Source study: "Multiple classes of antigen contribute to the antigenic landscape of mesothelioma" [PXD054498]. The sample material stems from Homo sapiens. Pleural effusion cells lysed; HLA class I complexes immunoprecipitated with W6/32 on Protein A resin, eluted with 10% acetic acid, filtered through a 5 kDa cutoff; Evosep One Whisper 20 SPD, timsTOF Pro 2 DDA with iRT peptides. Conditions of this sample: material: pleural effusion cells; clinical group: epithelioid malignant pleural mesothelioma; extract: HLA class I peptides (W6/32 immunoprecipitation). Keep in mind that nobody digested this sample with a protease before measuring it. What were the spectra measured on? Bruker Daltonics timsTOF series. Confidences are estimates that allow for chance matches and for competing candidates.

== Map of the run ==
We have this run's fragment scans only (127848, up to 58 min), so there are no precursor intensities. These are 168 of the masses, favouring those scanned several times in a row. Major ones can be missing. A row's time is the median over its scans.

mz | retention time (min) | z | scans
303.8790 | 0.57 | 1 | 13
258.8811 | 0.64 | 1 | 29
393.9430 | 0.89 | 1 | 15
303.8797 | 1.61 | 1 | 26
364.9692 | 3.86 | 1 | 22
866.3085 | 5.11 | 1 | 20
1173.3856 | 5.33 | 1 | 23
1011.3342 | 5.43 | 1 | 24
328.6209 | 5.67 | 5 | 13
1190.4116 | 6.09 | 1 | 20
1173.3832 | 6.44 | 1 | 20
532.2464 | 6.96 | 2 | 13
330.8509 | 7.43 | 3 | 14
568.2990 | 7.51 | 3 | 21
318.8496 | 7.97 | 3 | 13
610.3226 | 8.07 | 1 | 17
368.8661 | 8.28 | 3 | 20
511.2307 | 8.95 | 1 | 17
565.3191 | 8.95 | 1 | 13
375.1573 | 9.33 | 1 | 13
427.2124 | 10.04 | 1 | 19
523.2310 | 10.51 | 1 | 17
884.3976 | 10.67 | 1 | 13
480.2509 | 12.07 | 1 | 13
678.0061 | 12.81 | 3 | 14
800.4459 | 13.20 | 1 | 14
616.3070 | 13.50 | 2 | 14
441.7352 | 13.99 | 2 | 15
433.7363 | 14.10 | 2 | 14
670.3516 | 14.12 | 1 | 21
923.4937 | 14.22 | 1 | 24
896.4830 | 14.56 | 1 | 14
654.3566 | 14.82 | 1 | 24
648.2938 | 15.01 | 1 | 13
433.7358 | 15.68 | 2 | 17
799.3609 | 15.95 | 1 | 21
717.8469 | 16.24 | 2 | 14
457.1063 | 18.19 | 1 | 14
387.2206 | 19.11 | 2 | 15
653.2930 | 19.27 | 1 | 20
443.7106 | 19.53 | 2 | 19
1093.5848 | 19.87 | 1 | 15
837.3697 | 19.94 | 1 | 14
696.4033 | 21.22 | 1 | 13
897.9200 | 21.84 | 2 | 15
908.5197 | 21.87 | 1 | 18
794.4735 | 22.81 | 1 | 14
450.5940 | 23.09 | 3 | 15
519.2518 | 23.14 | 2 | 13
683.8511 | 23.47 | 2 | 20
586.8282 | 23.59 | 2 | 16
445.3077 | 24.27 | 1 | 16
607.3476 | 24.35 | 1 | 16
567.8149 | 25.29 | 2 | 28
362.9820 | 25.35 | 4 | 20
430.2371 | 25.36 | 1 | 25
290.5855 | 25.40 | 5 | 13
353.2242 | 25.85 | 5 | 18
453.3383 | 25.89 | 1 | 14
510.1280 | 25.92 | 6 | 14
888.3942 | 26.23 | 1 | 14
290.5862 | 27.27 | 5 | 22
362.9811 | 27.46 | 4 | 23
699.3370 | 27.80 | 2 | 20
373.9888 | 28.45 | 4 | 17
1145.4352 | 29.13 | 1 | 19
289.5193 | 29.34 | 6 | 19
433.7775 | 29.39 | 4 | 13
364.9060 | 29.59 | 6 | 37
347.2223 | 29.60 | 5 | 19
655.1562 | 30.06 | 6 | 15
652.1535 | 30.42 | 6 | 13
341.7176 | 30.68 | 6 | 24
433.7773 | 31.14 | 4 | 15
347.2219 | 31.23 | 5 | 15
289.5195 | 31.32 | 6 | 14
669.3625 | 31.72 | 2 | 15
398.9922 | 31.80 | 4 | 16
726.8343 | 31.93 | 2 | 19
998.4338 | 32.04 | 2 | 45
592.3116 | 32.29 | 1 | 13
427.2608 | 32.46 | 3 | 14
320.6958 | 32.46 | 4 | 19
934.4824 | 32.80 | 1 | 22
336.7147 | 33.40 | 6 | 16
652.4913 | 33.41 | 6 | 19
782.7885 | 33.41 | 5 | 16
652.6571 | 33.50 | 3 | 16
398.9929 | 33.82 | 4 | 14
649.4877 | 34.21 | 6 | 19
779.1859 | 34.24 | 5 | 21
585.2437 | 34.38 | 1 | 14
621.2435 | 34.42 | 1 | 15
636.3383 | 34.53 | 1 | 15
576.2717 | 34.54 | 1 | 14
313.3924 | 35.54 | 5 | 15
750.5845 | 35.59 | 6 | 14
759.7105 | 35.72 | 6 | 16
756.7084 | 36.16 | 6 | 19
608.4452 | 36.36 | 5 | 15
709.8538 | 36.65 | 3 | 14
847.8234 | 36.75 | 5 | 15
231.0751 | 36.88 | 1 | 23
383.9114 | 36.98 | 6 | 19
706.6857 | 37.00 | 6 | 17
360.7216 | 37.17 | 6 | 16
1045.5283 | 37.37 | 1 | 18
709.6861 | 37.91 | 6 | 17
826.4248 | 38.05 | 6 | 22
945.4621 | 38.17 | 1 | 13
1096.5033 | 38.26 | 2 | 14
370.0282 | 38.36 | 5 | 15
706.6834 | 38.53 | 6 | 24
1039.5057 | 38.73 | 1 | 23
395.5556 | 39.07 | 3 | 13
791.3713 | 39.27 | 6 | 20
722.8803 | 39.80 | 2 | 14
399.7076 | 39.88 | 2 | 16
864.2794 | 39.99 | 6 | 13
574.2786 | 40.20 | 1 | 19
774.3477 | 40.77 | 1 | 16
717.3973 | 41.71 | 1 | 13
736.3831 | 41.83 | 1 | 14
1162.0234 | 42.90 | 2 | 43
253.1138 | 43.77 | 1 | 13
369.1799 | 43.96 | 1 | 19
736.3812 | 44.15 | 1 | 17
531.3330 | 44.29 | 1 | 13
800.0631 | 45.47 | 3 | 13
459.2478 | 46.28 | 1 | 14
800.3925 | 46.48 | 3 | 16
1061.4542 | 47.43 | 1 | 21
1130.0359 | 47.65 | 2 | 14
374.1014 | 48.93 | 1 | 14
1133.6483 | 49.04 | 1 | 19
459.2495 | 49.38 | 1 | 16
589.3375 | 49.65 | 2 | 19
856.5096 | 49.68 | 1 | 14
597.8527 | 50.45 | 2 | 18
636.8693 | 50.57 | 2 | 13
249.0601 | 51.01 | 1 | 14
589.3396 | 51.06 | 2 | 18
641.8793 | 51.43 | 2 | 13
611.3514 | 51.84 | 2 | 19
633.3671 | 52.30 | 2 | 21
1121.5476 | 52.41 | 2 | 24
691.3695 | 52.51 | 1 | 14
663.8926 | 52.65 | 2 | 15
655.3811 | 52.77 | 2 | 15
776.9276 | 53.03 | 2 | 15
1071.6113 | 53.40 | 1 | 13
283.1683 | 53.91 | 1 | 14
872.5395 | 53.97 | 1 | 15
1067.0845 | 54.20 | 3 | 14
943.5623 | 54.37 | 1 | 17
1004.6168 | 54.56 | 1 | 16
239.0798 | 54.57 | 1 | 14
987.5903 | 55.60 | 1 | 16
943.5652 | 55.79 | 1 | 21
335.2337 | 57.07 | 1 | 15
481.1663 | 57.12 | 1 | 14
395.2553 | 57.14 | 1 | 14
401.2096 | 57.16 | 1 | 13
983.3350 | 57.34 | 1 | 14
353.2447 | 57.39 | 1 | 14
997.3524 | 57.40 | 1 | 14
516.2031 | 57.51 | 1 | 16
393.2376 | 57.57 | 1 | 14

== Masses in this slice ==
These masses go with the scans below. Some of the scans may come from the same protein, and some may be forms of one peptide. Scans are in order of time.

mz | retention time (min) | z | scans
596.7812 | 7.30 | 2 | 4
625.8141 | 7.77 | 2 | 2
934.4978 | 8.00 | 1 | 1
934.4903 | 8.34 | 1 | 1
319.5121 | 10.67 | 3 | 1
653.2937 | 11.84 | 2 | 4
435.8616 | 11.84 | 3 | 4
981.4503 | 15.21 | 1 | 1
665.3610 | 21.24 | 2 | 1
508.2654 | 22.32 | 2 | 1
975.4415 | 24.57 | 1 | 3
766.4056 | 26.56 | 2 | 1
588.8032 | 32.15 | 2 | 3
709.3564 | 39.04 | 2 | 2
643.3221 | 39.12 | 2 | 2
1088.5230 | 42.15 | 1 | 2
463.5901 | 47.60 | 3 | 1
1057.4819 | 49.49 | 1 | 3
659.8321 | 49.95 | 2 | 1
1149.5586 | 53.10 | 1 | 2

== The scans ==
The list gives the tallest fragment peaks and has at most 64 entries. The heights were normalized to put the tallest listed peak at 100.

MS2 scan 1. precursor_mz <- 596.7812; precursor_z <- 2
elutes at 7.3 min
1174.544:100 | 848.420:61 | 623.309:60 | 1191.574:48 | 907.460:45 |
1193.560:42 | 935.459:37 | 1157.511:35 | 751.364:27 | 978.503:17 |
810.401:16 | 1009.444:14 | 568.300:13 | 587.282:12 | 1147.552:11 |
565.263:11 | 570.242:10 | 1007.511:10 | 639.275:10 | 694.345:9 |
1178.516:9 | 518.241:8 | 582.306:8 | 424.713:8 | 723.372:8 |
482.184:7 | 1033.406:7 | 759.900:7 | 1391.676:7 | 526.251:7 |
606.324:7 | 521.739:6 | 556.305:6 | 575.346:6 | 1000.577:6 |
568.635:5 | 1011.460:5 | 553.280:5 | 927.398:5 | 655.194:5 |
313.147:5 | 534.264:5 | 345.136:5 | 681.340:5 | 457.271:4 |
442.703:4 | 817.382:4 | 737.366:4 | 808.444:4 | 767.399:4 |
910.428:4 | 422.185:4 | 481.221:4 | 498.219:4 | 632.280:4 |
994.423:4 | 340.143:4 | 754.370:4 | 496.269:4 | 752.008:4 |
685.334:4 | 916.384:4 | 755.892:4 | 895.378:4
ID: QESPGAPSRTY - confident
Peak labels: internal SPGA at 313.15, b3 at 345.14, y8^2 at 424.71, b5-17 at 482.18, y4 at 526.25, b6 at 570.24, y5 at 623.31, y6 at 694.35, y7 at 751.36, y8 at 848.42, b9 at 910.43, y9 at 935.46, b10 at 1011.46

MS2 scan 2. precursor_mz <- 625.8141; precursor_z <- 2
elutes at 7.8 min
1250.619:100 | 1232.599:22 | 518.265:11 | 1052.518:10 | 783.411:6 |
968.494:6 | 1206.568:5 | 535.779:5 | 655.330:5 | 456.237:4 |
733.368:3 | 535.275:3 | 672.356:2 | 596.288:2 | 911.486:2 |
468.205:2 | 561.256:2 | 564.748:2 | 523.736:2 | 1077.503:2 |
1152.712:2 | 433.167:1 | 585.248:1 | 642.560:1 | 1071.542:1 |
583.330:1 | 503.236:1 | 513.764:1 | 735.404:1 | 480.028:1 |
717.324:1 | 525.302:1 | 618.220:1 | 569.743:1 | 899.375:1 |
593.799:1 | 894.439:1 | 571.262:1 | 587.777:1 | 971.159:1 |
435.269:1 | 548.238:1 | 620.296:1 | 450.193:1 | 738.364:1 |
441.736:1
ID: RVFDHKQGTY - confident
Peak labels: y4-18 at 450.19, b7^2 at 456.24, y4 at 468.21, b4 at 518.27, b9^2 at 535.28, y5 at 596.29, b5 at 655.33, y6 at 733.37, b6 at 783.41, b7-17 at 894.44, b7 at 911.49, b8 at 968.49, b9-17 at 1052.52, y9-17 at 1077.50, prec at 1250.62

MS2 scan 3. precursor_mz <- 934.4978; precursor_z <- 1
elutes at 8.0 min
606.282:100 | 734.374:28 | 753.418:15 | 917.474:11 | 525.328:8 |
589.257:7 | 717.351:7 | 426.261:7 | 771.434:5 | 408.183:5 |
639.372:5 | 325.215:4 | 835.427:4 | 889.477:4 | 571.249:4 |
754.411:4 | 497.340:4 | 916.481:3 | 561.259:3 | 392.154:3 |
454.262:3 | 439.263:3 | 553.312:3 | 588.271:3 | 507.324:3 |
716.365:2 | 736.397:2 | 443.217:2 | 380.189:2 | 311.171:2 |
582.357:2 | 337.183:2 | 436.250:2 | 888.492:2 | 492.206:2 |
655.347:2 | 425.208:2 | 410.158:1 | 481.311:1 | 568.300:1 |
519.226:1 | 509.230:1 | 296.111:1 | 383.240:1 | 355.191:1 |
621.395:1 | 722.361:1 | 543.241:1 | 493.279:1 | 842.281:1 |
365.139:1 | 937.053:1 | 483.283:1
ID: VTKPVGGNY - confident
Peak labels: y2 at 296.11, internal PVGG at 311.17, internal KPV at 325.22, y4-18 at 392.15, y4 at 410.16, internal PVGGN at 425.21, b4 at 426.26, y5-17 at 492.21, a5 at 497.34, b5-18 at 507.32, y5 at 509.23, b5 at 525.33, b6 at 582.36, y6-17 at 589.26, y6 at 606.28, b7 at 639.37, y7-17 at 717.35, y7 at 734.37, b8-17 at 736.40, b8 at 753.42, b8 M+1 at 754.41, y8 at 835.43, prec-18 at 916.48, prec-17 at 917.47

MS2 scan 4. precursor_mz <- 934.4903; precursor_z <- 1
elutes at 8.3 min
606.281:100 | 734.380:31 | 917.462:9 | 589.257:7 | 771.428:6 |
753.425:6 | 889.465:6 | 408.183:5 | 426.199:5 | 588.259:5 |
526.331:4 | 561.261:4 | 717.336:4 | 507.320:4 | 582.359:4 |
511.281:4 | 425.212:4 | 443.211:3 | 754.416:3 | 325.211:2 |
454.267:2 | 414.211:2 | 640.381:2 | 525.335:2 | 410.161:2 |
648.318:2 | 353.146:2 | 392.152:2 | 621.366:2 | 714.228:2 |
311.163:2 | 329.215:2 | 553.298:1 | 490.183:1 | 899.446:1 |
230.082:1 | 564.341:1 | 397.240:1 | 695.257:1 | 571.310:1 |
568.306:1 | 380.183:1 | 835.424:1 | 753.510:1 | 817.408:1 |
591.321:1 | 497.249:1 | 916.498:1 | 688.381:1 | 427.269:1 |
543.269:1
The same precursor as scan 3 and at about the same time. Recurring here: that scan's b5, b6, b8, y4, y6, y7 and y8.
ID: VTKPVGGNY - confident
Peak labels: b3 at 329.22, y3 at 353.15, y4-18 at 392.15, y4 at 410.16, internal PVGGN at 425.21, b5-18 at 507.32, b5 at 525.34, b6-18 at 564.34, b6 at 582.36, y6-17 at 589.26, y6 at 606.28, b7-18 at 621.37, y7-17 at 717.34, y7 at 734.38, b8 at 753.43, b8 M+1 at 754.42, y8-18 at 817.41, y8 at 835.42, prec-18 at 916.50, prec-17 at 917.46

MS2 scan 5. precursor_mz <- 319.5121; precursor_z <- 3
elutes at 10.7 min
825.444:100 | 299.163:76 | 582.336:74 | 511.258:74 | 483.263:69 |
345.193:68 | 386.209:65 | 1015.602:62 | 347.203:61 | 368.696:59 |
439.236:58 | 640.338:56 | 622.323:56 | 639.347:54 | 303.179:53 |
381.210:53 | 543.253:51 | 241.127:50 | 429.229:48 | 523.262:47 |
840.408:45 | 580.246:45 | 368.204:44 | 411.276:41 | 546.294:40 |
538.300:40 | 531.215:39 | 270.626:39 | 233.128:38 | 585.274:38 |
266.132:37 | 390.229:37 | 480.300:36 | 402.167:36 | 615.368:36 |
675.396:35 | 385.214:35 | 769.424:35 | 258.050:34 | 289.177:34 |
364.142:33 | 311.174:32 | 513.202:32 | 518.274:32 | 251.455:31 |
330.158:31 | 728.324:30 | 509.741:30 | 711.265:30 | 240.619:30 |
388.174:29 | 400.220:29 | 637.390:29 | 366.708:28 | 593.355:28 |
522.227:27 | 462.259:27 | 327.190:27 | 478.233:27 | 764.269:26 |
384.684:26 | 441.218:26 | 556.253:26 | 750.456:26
ID: unassigned

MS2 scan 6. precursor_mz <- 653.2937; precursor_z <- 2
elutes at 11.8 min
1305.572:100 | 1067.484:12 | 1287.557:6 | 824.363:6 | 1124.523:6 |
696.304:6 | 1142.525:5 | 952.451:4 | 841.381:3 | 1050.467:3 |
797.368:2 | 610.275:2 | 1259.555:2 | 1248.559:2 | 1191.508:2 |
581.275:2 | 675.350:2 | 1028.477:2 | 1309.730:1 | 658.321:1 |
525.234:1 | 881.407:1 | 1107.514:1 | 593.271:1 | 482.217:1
ID: GGYFRDQKDGY - confident
Peak labels: y4 at 482.22, b9-18^2 at 525.23, b5 at 581.28, y5-17 at 593.27, y5 at 610.28, b6 at 696.30, b7 at 824.36, y7 at 881.41, b8 at 952.45, y8 at 1028.48, b9-17 at 1050.47, b9 at 1067.48, b10 at 1124.52, y9 at 1191.51, y10 at 1248.56, prec at 1305.57

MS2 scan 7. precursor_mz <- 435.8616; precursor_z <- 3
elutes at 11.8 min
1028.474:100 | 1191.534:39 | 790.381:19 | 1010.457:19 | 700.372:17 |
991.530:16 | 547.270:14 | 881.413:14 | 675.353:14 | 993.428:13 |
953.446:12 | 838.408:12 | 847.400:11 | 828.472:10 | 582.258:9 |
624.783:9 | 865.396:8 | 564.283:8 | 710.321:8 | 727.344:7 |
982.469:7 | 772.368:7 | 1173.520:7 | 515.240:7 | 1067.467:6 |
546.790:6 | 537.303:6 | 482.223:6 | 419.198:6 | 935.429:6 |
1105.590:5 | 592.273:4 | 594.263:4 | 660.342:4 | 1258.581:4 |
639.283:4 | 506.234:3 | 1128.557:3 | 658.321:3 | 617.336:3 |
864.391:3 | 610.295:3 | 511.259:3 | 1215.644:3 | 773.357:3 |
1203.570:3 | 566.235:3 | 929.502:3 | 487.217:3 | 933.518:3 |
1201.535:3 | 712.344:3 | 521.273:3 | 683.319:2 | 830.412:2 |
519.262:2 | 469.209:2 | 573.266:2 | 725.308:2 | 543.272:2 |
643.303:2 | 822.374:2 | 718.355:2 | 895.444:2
Same neutral mass as scan 6, at another charge and at about the same time. The peaks in common include scan 6's y4, y7, y8 and y9.
ID: GGYFRDQKDGY - confident
Peak labels: internal FRD at 419.20, y4 at 482.22, internal DQKD at 487.22, y8-17^2 at 506.23, internal YFRD at 582.26, y5-18 at 592.27, y10^2 at 624.78, y6 at 725.31, y7-17 at 864.39, y7 at 881.41, b8-17 at 935.43, y8-18 at 1010.46, y8 at 1028.47, y9-18 at 1173.52, y9 at 1191.53

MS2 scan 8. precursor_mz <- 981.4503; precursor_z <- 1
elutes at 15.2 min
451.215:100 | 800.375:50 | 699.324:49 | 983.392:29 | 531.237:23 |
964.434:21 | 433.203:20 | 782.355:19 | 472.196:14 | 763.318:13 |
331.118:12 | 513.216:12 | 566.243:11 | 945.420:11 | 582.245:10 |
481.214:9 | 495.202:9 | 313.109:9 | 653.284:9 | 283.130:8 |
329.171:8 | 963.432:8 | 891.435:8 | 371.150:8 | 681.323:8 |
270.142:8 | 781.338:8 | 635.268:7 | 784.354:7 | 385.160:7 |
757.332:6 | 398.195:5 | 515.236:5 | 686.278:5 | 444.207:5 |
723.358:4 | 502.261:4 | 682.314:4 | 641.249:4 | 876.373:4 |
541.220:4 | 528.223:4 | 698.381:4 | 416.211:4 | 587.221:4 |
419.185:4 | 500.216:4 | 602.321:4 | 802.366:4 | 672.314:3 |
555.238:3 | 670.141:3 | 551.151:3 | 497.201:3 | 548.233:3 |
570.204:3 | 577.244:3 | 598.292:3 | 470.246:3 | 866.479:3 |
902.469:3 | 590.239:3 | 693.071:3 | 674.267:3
ID: SLQSDPATY - confident
Peak labels: internal PAT at 270.14, y2 at 283.13, internal QSD-18 at 313.11, internal QSD at 331.12, internal SDPA at 371.15, b4-18 at 398.20, b4 at 416.21, y4-18 at 433.20, internal LQSD at 444.21, y4 at 451.22, b5 at 531.24, y5-18 at 548.23, y5 at 566.24, y6-18 at 635.27, y6 at 653.28, b7-18 at 681.32, b7-17 at 682.31, b7 at 699.32, y7-18 at 763.32, y7 at 781.34, b8-18 at 782.36, b8 at 800.38, prec-18 at 963.43, prec-17 at 964.43

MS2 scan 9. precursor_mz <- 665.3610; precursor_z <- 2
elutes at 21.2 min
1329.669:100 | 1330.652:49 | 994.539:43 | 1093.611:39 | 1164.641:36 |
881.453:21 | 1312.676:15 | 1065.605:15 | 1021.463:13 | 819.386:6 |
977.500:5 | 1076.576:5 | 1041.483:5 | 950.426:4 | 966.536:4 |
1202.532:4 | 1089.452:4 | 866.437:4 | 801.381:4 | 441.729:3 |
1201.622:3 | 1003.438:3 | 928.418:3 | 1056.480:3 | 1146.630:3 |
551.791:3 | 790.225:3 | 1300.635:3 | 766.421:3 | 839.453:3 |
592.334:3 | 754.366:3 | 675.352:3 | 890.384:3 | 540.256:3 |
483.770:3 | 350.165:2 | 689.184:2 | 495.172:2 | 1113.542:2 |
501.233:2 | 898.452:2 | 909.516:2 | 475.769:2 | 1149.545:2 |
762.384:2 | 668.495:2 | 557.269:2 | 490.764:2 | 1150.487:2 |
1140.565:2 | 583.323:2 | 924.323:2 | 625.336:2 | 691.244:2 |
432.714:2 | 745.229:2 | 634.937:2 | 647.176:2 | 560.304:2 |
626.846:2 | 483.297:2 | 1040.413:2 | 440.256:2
ID: KPRQQQDLVAF - confident
Peak labels: b7-17^2 at 432.71, b6 at 766.42, b7 at 881.45, a8 at 966.54, b8-17 at 977.50, b8 at 994.54, a9 at 1065.61, b9-17 at 1076.58, b9 at 1093.61, b10-18 at 1146.63, b10 at 1164.64, y10 at 1201.62

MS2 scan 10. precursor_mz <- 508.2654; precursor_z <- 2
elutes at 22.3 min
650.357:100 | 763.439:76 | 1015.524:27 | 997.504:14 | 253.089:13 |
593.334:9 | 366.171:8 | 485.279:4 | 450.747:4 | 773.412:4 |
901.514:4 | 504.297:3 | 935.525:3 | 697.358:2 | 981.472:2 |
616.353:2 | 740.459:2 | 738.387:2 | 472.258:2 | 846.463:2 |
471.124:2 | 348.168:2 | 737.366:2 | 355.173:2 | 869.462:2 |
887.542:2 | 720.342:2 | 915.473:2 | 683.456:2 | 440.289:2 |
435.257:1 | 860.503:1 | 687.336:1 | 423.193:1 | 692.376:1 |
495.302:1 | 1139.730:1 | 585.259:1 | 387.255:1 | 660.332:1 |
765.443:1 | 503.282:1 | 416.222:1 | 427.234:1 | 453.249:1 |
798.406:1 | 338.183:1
ID: DHIGGTRLF - confident
Peak labels: b2 at 253.09, a3 at 338.18, b3-18 at 348.17, b3 at 366.17, b4 at 423.19, y3 at 435.26, y8^2 at 450.75, y5 at 593.33, y6 at 650.36, b7-17 at 720.34, b7 at 737.37, y7 at 763.44, prec at 1015.52

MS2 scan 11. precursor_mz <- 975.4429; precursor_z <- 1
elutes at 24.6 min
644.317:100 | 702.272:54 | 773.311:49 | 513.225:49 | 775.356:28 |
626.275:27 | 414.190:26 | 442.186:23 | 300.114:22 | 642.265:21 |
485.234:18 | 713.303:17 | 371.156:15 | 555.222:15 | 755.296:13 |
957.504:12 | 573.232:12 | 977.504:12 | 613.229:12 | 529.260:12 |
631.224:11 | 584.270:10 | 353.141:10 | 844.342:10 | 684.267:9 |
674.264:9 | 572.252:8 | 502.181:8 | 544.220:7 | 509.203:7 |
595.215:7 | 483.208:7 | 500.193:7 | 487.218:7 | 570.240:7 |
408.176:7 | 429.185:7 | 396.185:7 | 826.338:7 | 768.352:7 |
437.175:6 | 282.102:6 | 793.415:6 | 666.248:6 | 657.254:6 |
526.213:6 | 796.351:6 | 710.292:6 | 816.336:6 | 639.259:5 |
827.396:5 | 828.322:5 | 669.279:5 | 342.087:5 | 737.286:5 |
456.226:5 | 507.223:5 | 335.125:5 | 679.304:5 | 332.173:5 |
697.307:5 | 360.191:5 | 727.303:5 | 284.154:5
ID: AEMPDSAAAL - confident
Peak labels: internal PDS-18 at 282.10, internal PDS at 300.11, internal PDSA at 371.16, b4 at 429.19, internal PDSAA at 442.19, internal PDSAAA at 513.23, y6-18 at 529.26, b6-18 at 613.23, b6 at 631.22, y7 at 644.32, b7-18 at 684.27, b7 at 702.27, b8-18 at 755.30, b8 at 773.31, y8 at 775.36, b9-18 at 826.34, b9 at 844.34

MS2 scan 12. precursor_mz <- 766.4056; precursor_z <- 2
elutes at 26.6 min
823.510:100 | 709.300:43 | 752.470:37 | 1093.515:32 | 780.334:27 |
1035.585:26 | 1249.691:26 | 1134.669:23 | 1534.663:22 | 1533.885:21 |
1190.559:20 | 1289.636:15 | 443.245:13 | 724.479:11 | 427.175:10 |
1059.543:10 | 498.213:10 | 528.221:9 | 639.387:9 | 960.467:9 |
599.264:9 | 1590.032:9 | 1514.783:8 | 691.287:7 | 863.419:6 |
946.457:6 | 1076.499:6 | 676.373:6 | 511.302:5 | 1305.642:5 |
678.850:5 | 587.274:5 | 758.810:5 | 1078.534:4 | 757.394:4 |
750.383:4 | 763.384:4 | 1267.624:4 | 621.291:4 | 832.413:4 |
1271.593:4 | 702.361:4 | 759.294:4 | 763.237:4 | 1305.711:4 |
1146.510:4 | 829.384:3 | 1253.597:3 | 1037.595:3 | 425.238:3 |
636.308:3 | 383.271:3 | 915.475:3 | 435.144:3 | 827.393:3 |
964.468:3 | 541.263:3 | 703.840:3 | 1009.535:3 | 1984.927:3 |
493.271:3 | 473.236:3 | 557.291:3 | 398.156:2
ID: LLRQQIAPDVDTY - confident
Peak labels: b3 at 383.27, y3 at 398.16, internal PDVD at 427.18, internal PDVDT at 528.22, b5 at 639.39, y6-18 at 691.29, y6 at 709.30, a6 at 724.48, b6 at 752.47, prec-18^2 at 757.39, y7 at 780.33, b7 at 823.51, b9 at 1035.59, b10 at 1134.67, b11 at 1249.69, y11 at 1305.64

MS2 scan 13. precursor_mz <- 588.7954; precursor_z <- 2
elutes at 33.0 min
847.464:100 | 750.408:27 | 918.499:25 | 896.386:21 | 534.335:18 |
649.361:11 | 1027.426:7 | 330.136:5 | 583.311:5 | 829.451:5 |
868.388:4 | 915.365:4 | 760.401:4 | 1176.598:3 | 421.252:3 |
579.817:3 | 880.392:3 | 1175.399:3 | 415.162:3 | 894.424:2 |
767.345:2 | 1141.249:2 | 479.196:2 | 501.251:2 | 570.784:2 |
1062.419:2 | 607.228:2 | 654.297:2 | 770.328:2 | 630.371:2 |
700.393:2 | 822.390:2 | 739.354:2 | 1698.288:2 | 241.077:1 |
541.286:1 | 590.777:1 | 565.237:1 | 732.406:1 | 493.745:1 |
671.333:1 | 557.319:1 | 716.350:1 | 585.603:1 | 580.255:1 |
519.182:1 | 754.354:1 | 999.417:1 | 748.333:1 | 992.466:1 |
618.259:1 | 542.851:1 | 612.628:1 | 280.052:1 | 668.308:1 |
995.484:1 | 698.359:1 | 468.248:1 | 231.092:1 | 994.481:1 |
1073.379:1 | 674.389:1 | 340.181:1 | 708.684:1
ID: EEAPTDLRVF - confident
Peak labels: b2-18 at 241.08, y3 at 421.25, y4 at 534.34, internal PTDLR at 583.31, y5 at 649.36, y6 at 750.41, y7-18 at 829.45, y7 at 847.46, b8-18 at 894.42, y8 at 918.50, b9-17 at 994.48, b9-17 M+1 at 995.48
Probable co-eluting peptide: NFDRFSEMM (2+, m/z 588.74): b6 at 767.35, b7 at 896.39, y7 at 915.37, b8 at 1027.43, y8 at 1062.42

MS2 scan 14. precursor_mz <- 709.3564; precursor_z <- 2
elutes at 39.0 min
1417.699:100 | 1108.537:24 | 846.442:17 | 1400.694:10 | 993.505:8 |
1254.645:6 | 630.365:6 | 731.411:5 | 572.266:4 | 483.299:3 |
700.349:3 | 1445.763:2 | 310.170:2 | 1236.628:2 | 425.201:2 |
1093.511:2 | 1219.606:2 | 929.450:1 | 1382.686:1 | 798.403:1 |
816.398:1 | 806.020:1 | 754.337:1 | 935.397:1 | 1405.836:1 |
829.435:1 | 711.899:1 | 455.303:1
ID: RVNLFTDFDKY - confident
Peak labels: y2 at 310.17, y3 at 425.20, a4 at 455.30, b4 at 483.30, y4 at 572.27, b5 at 630.37, prec-18^2 at 700.35, b6 at 731.41, b7 at 846.44, y7 at 935.40, b8 at 993.51, b9 at 1108.54, b10-17 at 1219.61, b10 at 1236.63, prec at 1417.70

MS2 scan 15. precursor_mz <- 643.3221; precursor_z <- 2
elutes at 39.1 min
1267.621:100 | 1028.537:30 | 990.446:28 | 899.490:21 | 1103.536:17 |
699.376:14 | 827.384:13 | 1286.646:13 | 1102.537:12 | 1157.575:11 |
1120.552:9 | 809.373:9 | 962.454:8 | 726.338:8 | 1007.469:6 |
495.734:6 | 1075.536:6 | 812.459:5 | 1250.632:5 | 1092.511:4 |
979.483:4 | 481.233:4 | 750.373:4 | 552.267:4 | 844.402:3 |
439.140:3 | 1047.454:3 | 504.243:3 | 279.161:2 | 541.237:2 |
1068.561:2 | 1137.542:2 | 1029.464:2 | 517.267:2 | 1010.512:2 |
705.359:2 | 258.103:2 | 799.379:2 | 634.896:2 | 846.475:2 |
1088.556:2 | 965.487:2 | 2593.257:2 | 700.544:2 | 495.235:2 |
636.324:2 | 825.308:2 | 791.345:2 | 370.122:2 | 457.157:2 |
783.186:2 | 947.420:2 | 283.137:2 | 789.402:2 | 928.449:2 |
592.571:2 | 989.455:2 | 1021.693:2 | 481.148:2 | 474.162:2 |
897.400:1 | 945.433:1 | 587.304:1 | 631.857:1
ID: QEESLRTYLF - confident
Peak labels: b2 at 258.10, b3-17 at 370.12, b4-17 at 457.16, b8-18^2 at 495.24, b8^2 at 504.24, b9-17^2 at 552.27, y5 at 699.38, b6-17 at 726.34, y6 at 812.46, b7-17 at 827.38, b7 at 844.40, y7 at 899.49, a8 at 979.48, b8-18 at 989.46, b8-17 at 990.45, b8 at 1007.47, y8-18 at 1010.51, y8 at 1028.54, b9-18 at 1102.54, b9-17 at 1103.54, b9 at 1120.55, y9 at 1157.58

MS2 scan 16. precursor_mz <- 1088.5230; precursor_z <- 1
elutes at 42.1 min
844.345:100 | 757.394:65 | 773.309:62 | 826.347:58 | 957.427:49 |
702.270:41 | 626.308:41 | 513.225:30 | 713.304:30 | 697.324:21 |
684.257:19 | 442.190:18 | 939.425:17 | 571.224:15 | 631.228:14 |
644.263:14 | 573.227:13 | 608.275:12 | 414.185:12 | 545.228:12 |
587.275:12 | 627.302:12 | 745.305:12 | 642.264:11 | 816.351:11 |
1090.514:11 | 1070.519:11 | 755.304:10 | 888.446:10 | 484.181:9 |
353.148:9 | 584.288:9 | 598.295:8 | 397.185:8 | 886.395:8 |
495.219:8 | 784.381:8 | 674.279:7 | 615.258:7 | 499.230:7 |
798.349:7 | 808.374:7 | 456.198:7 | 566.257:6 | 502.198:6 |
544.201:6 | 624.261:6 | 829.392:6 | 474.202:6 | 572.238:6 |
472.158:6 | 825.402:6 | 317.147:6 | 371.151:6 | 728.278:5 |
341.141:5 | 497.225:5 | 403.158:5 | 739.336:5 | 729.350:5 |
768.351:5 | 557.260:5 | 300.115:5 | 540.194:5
Relative to scan 11, the neutral mass is about 113.08 Da heavier. Shared peaks include scan 11's b6, b7, b8 and b9. Moved by the same mass: that scan's y7 to 757.39 (y8 here), y8 to 888.45 (y9 here).
ID: AEMPDSAAALL - confident
Peak labels: internal PDS at 300.12, internal PDSA at 371.15, internal PDSAA at 442.19, internal PDSAAA at 513.23, b5 at 544.20, b6 at 631.23, a7 at 674.28, b7-18 at 684.26, b7 at 702.27, a8 at 745.31, b8-18 at 755.30, y8 at 757.39, b8 at 773.31, a9 at 816.35, b9-18 at 826.35, b9 at 844.35, y9 at 888.45, b10-18 at 939.43, b10 at 957.43, prec-18 at 1070.52

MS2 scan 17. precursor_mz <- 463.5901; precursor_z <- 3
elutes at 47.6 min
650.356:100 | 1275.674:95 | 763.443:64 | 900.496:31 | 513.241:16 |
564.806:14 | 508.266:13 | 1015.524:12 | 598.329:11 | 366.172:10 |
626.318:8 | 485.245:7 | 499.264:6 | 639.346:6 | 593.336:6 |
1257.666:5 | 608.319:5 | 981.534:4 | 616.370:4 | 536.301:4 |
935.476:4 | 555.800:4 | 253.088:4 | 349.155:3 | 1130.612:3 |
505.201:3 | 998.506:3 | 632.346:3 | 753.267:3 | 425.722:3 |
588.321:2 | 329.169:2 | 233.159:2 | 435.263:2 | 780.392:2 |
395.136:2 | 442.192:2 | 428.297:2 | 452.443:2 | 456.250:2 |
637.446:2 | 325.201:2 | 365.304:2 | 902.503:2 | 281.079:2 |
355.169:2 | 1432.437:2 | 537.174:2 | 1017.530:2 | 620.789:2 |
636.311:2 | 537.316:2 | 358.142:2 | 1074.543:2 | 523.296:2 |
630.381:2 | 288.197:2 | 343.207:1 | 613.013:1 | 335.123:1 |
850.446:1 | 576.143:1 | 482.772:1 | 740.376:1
Compared with scan 10, the neutral mass is about 373.23 Da heavier. The peaks in common include scan 10's y3, y5, y6 and y7. Moved by the same mass: that scan's b2 to 626.32 (b5 here).
ID: IFLDHIGGTRLF - confident
Peak labels: a2 at 233.16, internal DH at 253.09, internal LDH at 366.17, y3 at 435.26, y9-18^2 at 499.26, y9^2 at 508.27, internal FLDH at 513.24, b10^2 at 555.80, y10^2 at 564.81, y5 at 593.34, a5 at 598.33, b5-18 at 608.32, b5 at 626.32, y6-18 at 632.35, y6 at 650.36, y7 at 763.44, y8 at 900.50, y9-17 at 998.51, y9 at 1015.52, y11-18 at 1257.67, y11 at 1275.67

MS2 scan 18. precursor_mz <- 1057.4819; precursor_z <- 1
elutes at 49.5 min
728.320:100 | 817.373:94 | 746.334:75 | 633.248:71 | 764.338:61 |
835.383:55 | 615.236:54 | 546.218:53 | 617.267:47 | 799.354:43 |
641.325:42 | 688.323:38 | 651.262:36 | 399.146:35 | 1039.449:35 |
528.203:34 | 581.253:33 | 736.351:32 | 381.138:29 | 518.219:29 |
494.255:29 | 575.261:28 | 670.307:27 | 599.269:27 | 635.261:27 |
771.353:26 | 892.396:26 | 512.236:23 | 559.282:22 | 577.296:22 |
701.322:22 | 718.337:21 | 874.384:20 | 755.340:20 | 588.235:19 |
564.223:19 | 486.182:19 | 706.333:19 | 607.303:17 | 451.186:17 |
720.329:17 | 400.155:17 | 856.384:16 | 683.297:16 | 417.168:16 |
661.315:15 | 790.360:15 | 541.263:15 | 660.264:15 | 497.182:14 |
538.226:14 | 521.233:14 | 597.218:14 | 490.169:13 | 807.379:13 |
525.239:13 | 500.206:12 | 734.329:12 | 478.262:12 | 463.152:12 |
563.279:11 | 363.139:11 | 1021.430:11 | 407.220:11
ID: EEGTFSLAGF - confident
Peak labels: y4 at 407.22, y5 at 494.26, b5-18 at 546.22, b5 at 564.22, b6-18 at 633.25, y6 at 641.33, b6 at 651.26, a7 at 736.35, b7-18 at 746.33, b7 at 764.34, a8 at 807.38, b8-18 at 817.37, b8 at 835.38, b9-18 at 874.38, b9 at 892.40, prec-18 at 1039.45

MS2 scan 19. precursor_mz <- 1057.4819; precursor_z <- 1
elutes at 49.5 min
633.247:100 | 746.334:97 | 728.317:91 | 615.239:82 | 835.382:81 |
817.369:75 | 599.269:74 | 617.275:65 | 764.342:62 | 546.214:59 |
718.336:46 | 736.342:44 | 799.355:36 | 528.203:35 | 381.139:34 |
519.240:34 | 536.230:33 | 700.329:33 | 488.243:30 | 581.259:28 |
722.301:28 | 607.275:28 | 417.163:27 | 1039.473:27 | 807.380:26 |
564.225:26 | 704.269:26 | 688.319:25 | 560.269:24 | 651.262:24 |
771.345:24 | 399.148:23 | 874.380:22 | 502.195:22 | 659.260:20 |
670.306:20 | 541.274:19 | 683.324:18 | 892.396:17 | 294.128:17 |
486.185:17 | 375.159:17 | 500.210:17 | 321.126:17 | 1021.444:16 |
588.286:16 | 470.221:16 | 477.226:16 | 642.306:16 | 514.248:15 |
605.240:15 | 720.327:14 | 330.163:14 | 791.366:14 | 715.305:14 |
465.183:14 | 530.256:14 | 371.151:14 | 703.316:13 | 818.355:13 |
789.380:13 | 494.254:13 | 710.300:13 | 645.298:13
The same precursor as scan 18 and at about the same time. Shared peaks include scan 18's b5, b6, b7, b8, b9 and y5.
ID: EEGTFSLAGF - confident
Peak labels: b4 at 417.16, y5 at 494.25, a5 at 536.23, b5-18 at 546.21, b5 at 564.23, b6-18 at 633.25, b6 at 651.26, a7 at 736.34, b7-18 at 746.33, b7 at 764.34, a8 at 807.38, b8-18 at 817.37, b8 at 835.38, b9-18 at 874.38, b9 at 892.40, prec-18 at 1039.47

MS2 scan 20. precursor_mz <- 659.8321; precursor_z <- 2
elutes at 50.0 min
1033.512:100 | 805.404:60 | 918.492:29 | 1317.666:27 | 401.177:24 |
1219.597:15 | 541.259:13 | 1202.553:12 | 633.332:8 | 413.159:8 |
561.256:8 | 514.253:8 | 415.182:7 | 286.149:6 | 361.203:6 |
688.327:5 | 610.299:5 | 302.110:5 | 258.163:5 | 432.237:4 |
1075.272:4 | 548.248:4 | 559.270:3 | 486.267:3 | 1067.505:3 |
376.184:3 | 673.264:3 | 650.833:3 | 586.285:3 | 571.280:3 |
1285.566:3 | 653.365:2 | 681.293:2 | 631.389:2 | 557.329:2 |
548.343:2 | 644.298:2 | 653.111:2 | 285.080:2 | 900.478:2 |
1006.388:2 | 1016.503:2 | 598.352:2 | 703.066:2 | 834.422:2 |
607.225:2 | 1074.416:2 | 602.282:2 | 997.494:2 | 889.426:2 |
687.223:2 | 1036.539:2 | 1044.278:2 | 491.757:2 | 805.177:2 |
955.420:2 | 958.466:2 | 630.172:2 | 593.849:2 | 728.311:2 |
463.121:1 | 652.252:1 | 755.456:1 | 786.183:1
ID: VWDLFPEADKV - probable
Peak labels: a2 at 258.16, b2 at 286.15, internal WD at 302.11, y3 at 361.20, internal DLF at 376.18, b3 at 401.18, internal PEAD at 413.16, y4 at 432.24, a4 at 486.27, b4 at 514.25, internal PEADK at 541.26, y10^2 at 610.30, prec-18^2 at 650.83, y7 at 805.40, y8-18 at 900.48, y8 at 918.49, b8 at 958.47, y9-17 at 1016.50, y9 at 1033.51, y10-17 at 1202.55, y10 at 1219.60

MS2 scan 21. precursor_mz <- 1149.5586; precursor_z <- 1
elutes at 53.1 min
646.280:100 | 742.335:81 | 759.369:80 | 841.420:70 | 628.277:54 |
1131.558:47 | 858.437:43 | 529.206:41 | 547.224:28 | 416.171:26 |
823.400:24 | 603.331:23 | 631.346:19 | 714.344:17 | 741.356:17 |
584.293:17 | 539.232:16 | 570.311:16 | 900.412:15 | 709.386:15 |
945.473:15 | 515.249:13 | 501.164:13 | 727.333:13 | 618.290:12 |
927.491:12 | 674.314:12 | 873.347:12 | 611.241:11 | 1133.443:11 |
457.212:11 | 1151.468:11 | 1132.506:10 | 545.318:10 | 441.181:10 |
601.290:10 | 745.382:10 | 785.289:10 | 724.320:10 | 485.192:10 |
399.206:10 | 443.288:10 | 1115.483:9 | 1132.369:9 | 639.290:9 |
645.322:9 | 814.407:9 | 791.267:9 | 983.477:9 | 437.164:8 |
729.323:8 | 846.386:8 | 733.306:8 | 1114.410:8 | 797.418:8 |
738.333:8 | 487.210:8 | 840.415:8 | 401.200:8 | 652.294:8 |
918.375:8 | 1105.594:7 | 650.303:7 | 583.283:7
ID: NEATMVLVSW - confident
Peak labels: b4 at 416.17, b5-18 at 529.21, b5 at 547.22, y5 at 603.33, a6 at 618.29, b6-18 at 628.28, b6 at 646.28, b7-18 at 741.36, b7-17 at 742.34, b7 at 759.37, b8-18 at 840.42, b8-17 at 841.42, b8 at 858.44, b9-18 at 927.49, b9 at 945.47, prec-18 at 1131.56, prec-17 at 1132.51

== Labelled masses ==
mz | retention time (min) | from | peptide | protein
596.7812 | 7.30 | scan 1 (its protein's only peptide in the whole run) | QESPGAPSRTY | FAM162A (rests on one peptide)
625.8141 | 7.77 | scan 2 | RVFDHKQGTY | EIF3CL (or a close relative)
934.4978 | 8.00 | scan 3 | VTKPVGGNY | EIF3CL (or a close relative)
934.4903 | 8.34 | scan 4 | VTKPVGGNY | EIF3CL (or a close relative)
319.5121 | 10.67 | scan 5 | unknown | -
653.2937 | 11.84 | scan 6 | GGYFRDQKDGY | EIF3CL (or a close relative)
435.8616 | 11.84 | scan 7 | GGYFRDQKDGY | EIF3CL (or a close relative)
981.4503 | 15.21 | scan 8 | SLQSDPATY | BSDC1
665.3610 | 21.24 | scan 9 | KPRQQQDLVAF | GSDME
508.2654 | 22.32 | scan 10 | DHIGGTRLF | YPEL5
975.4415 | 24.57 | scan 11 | AEMPDSAAAL | GSDME
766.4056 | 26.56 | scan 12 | LLRQQIAPDVDTY | BCL2A1
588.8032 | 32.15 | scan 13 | EEAPTDLRVF | BSDC1
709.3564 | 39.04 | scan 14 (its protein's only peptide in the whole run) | RVNLFTDFDKY | EIF3B (rests on one peptide)
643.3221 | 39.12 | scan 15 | QEESLRTYLF | EIF3CL (or a close relative)
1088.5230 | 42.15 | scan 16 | AEMPDSAAALL | GSDME
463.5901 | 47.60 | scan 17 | IFLDHIGGTRLF | YPEL5
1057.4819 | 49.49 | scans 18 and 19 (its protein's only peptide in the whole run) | EEGTFSLAGF | CNPPD1 (rests on one peptide)
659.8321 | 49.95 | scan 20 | VWDLFPEADKV | EIF3CL (or a close relative)
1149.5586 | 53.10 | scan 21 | NEATMVLVSW | SLC1A5 (or a close relative)

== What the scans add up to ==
- Scans 2, 3, 4, 6, 7, 15 and 20: 5 peptides of Eukaryotic translation initiation factor 3 subunit C-like protein (EIF3CL, B5ME19). These scans cover residues 23-31, 766-776, 785-794 and 873-893 of its 914 residues. Each could also come from a close relative.
- Scans 8 and 13: 2 peptides of BSD domain-containing protein 1 (BSDC1, Q9NW68). These scans cover residues 124-132 and 359-368 of its 430 residues.
- Scans 9, 11 and 16: 3 peptides of Gasdermin-E (GSDME, O60443). These scans cover residues 349-359 and 394-404 of its 496 residues.
- Scans 10 and 17: 2 peptides of Protein yippee-like 5 (YPEL5, P62699). These scans cover residues 4-15 of its 121 residues.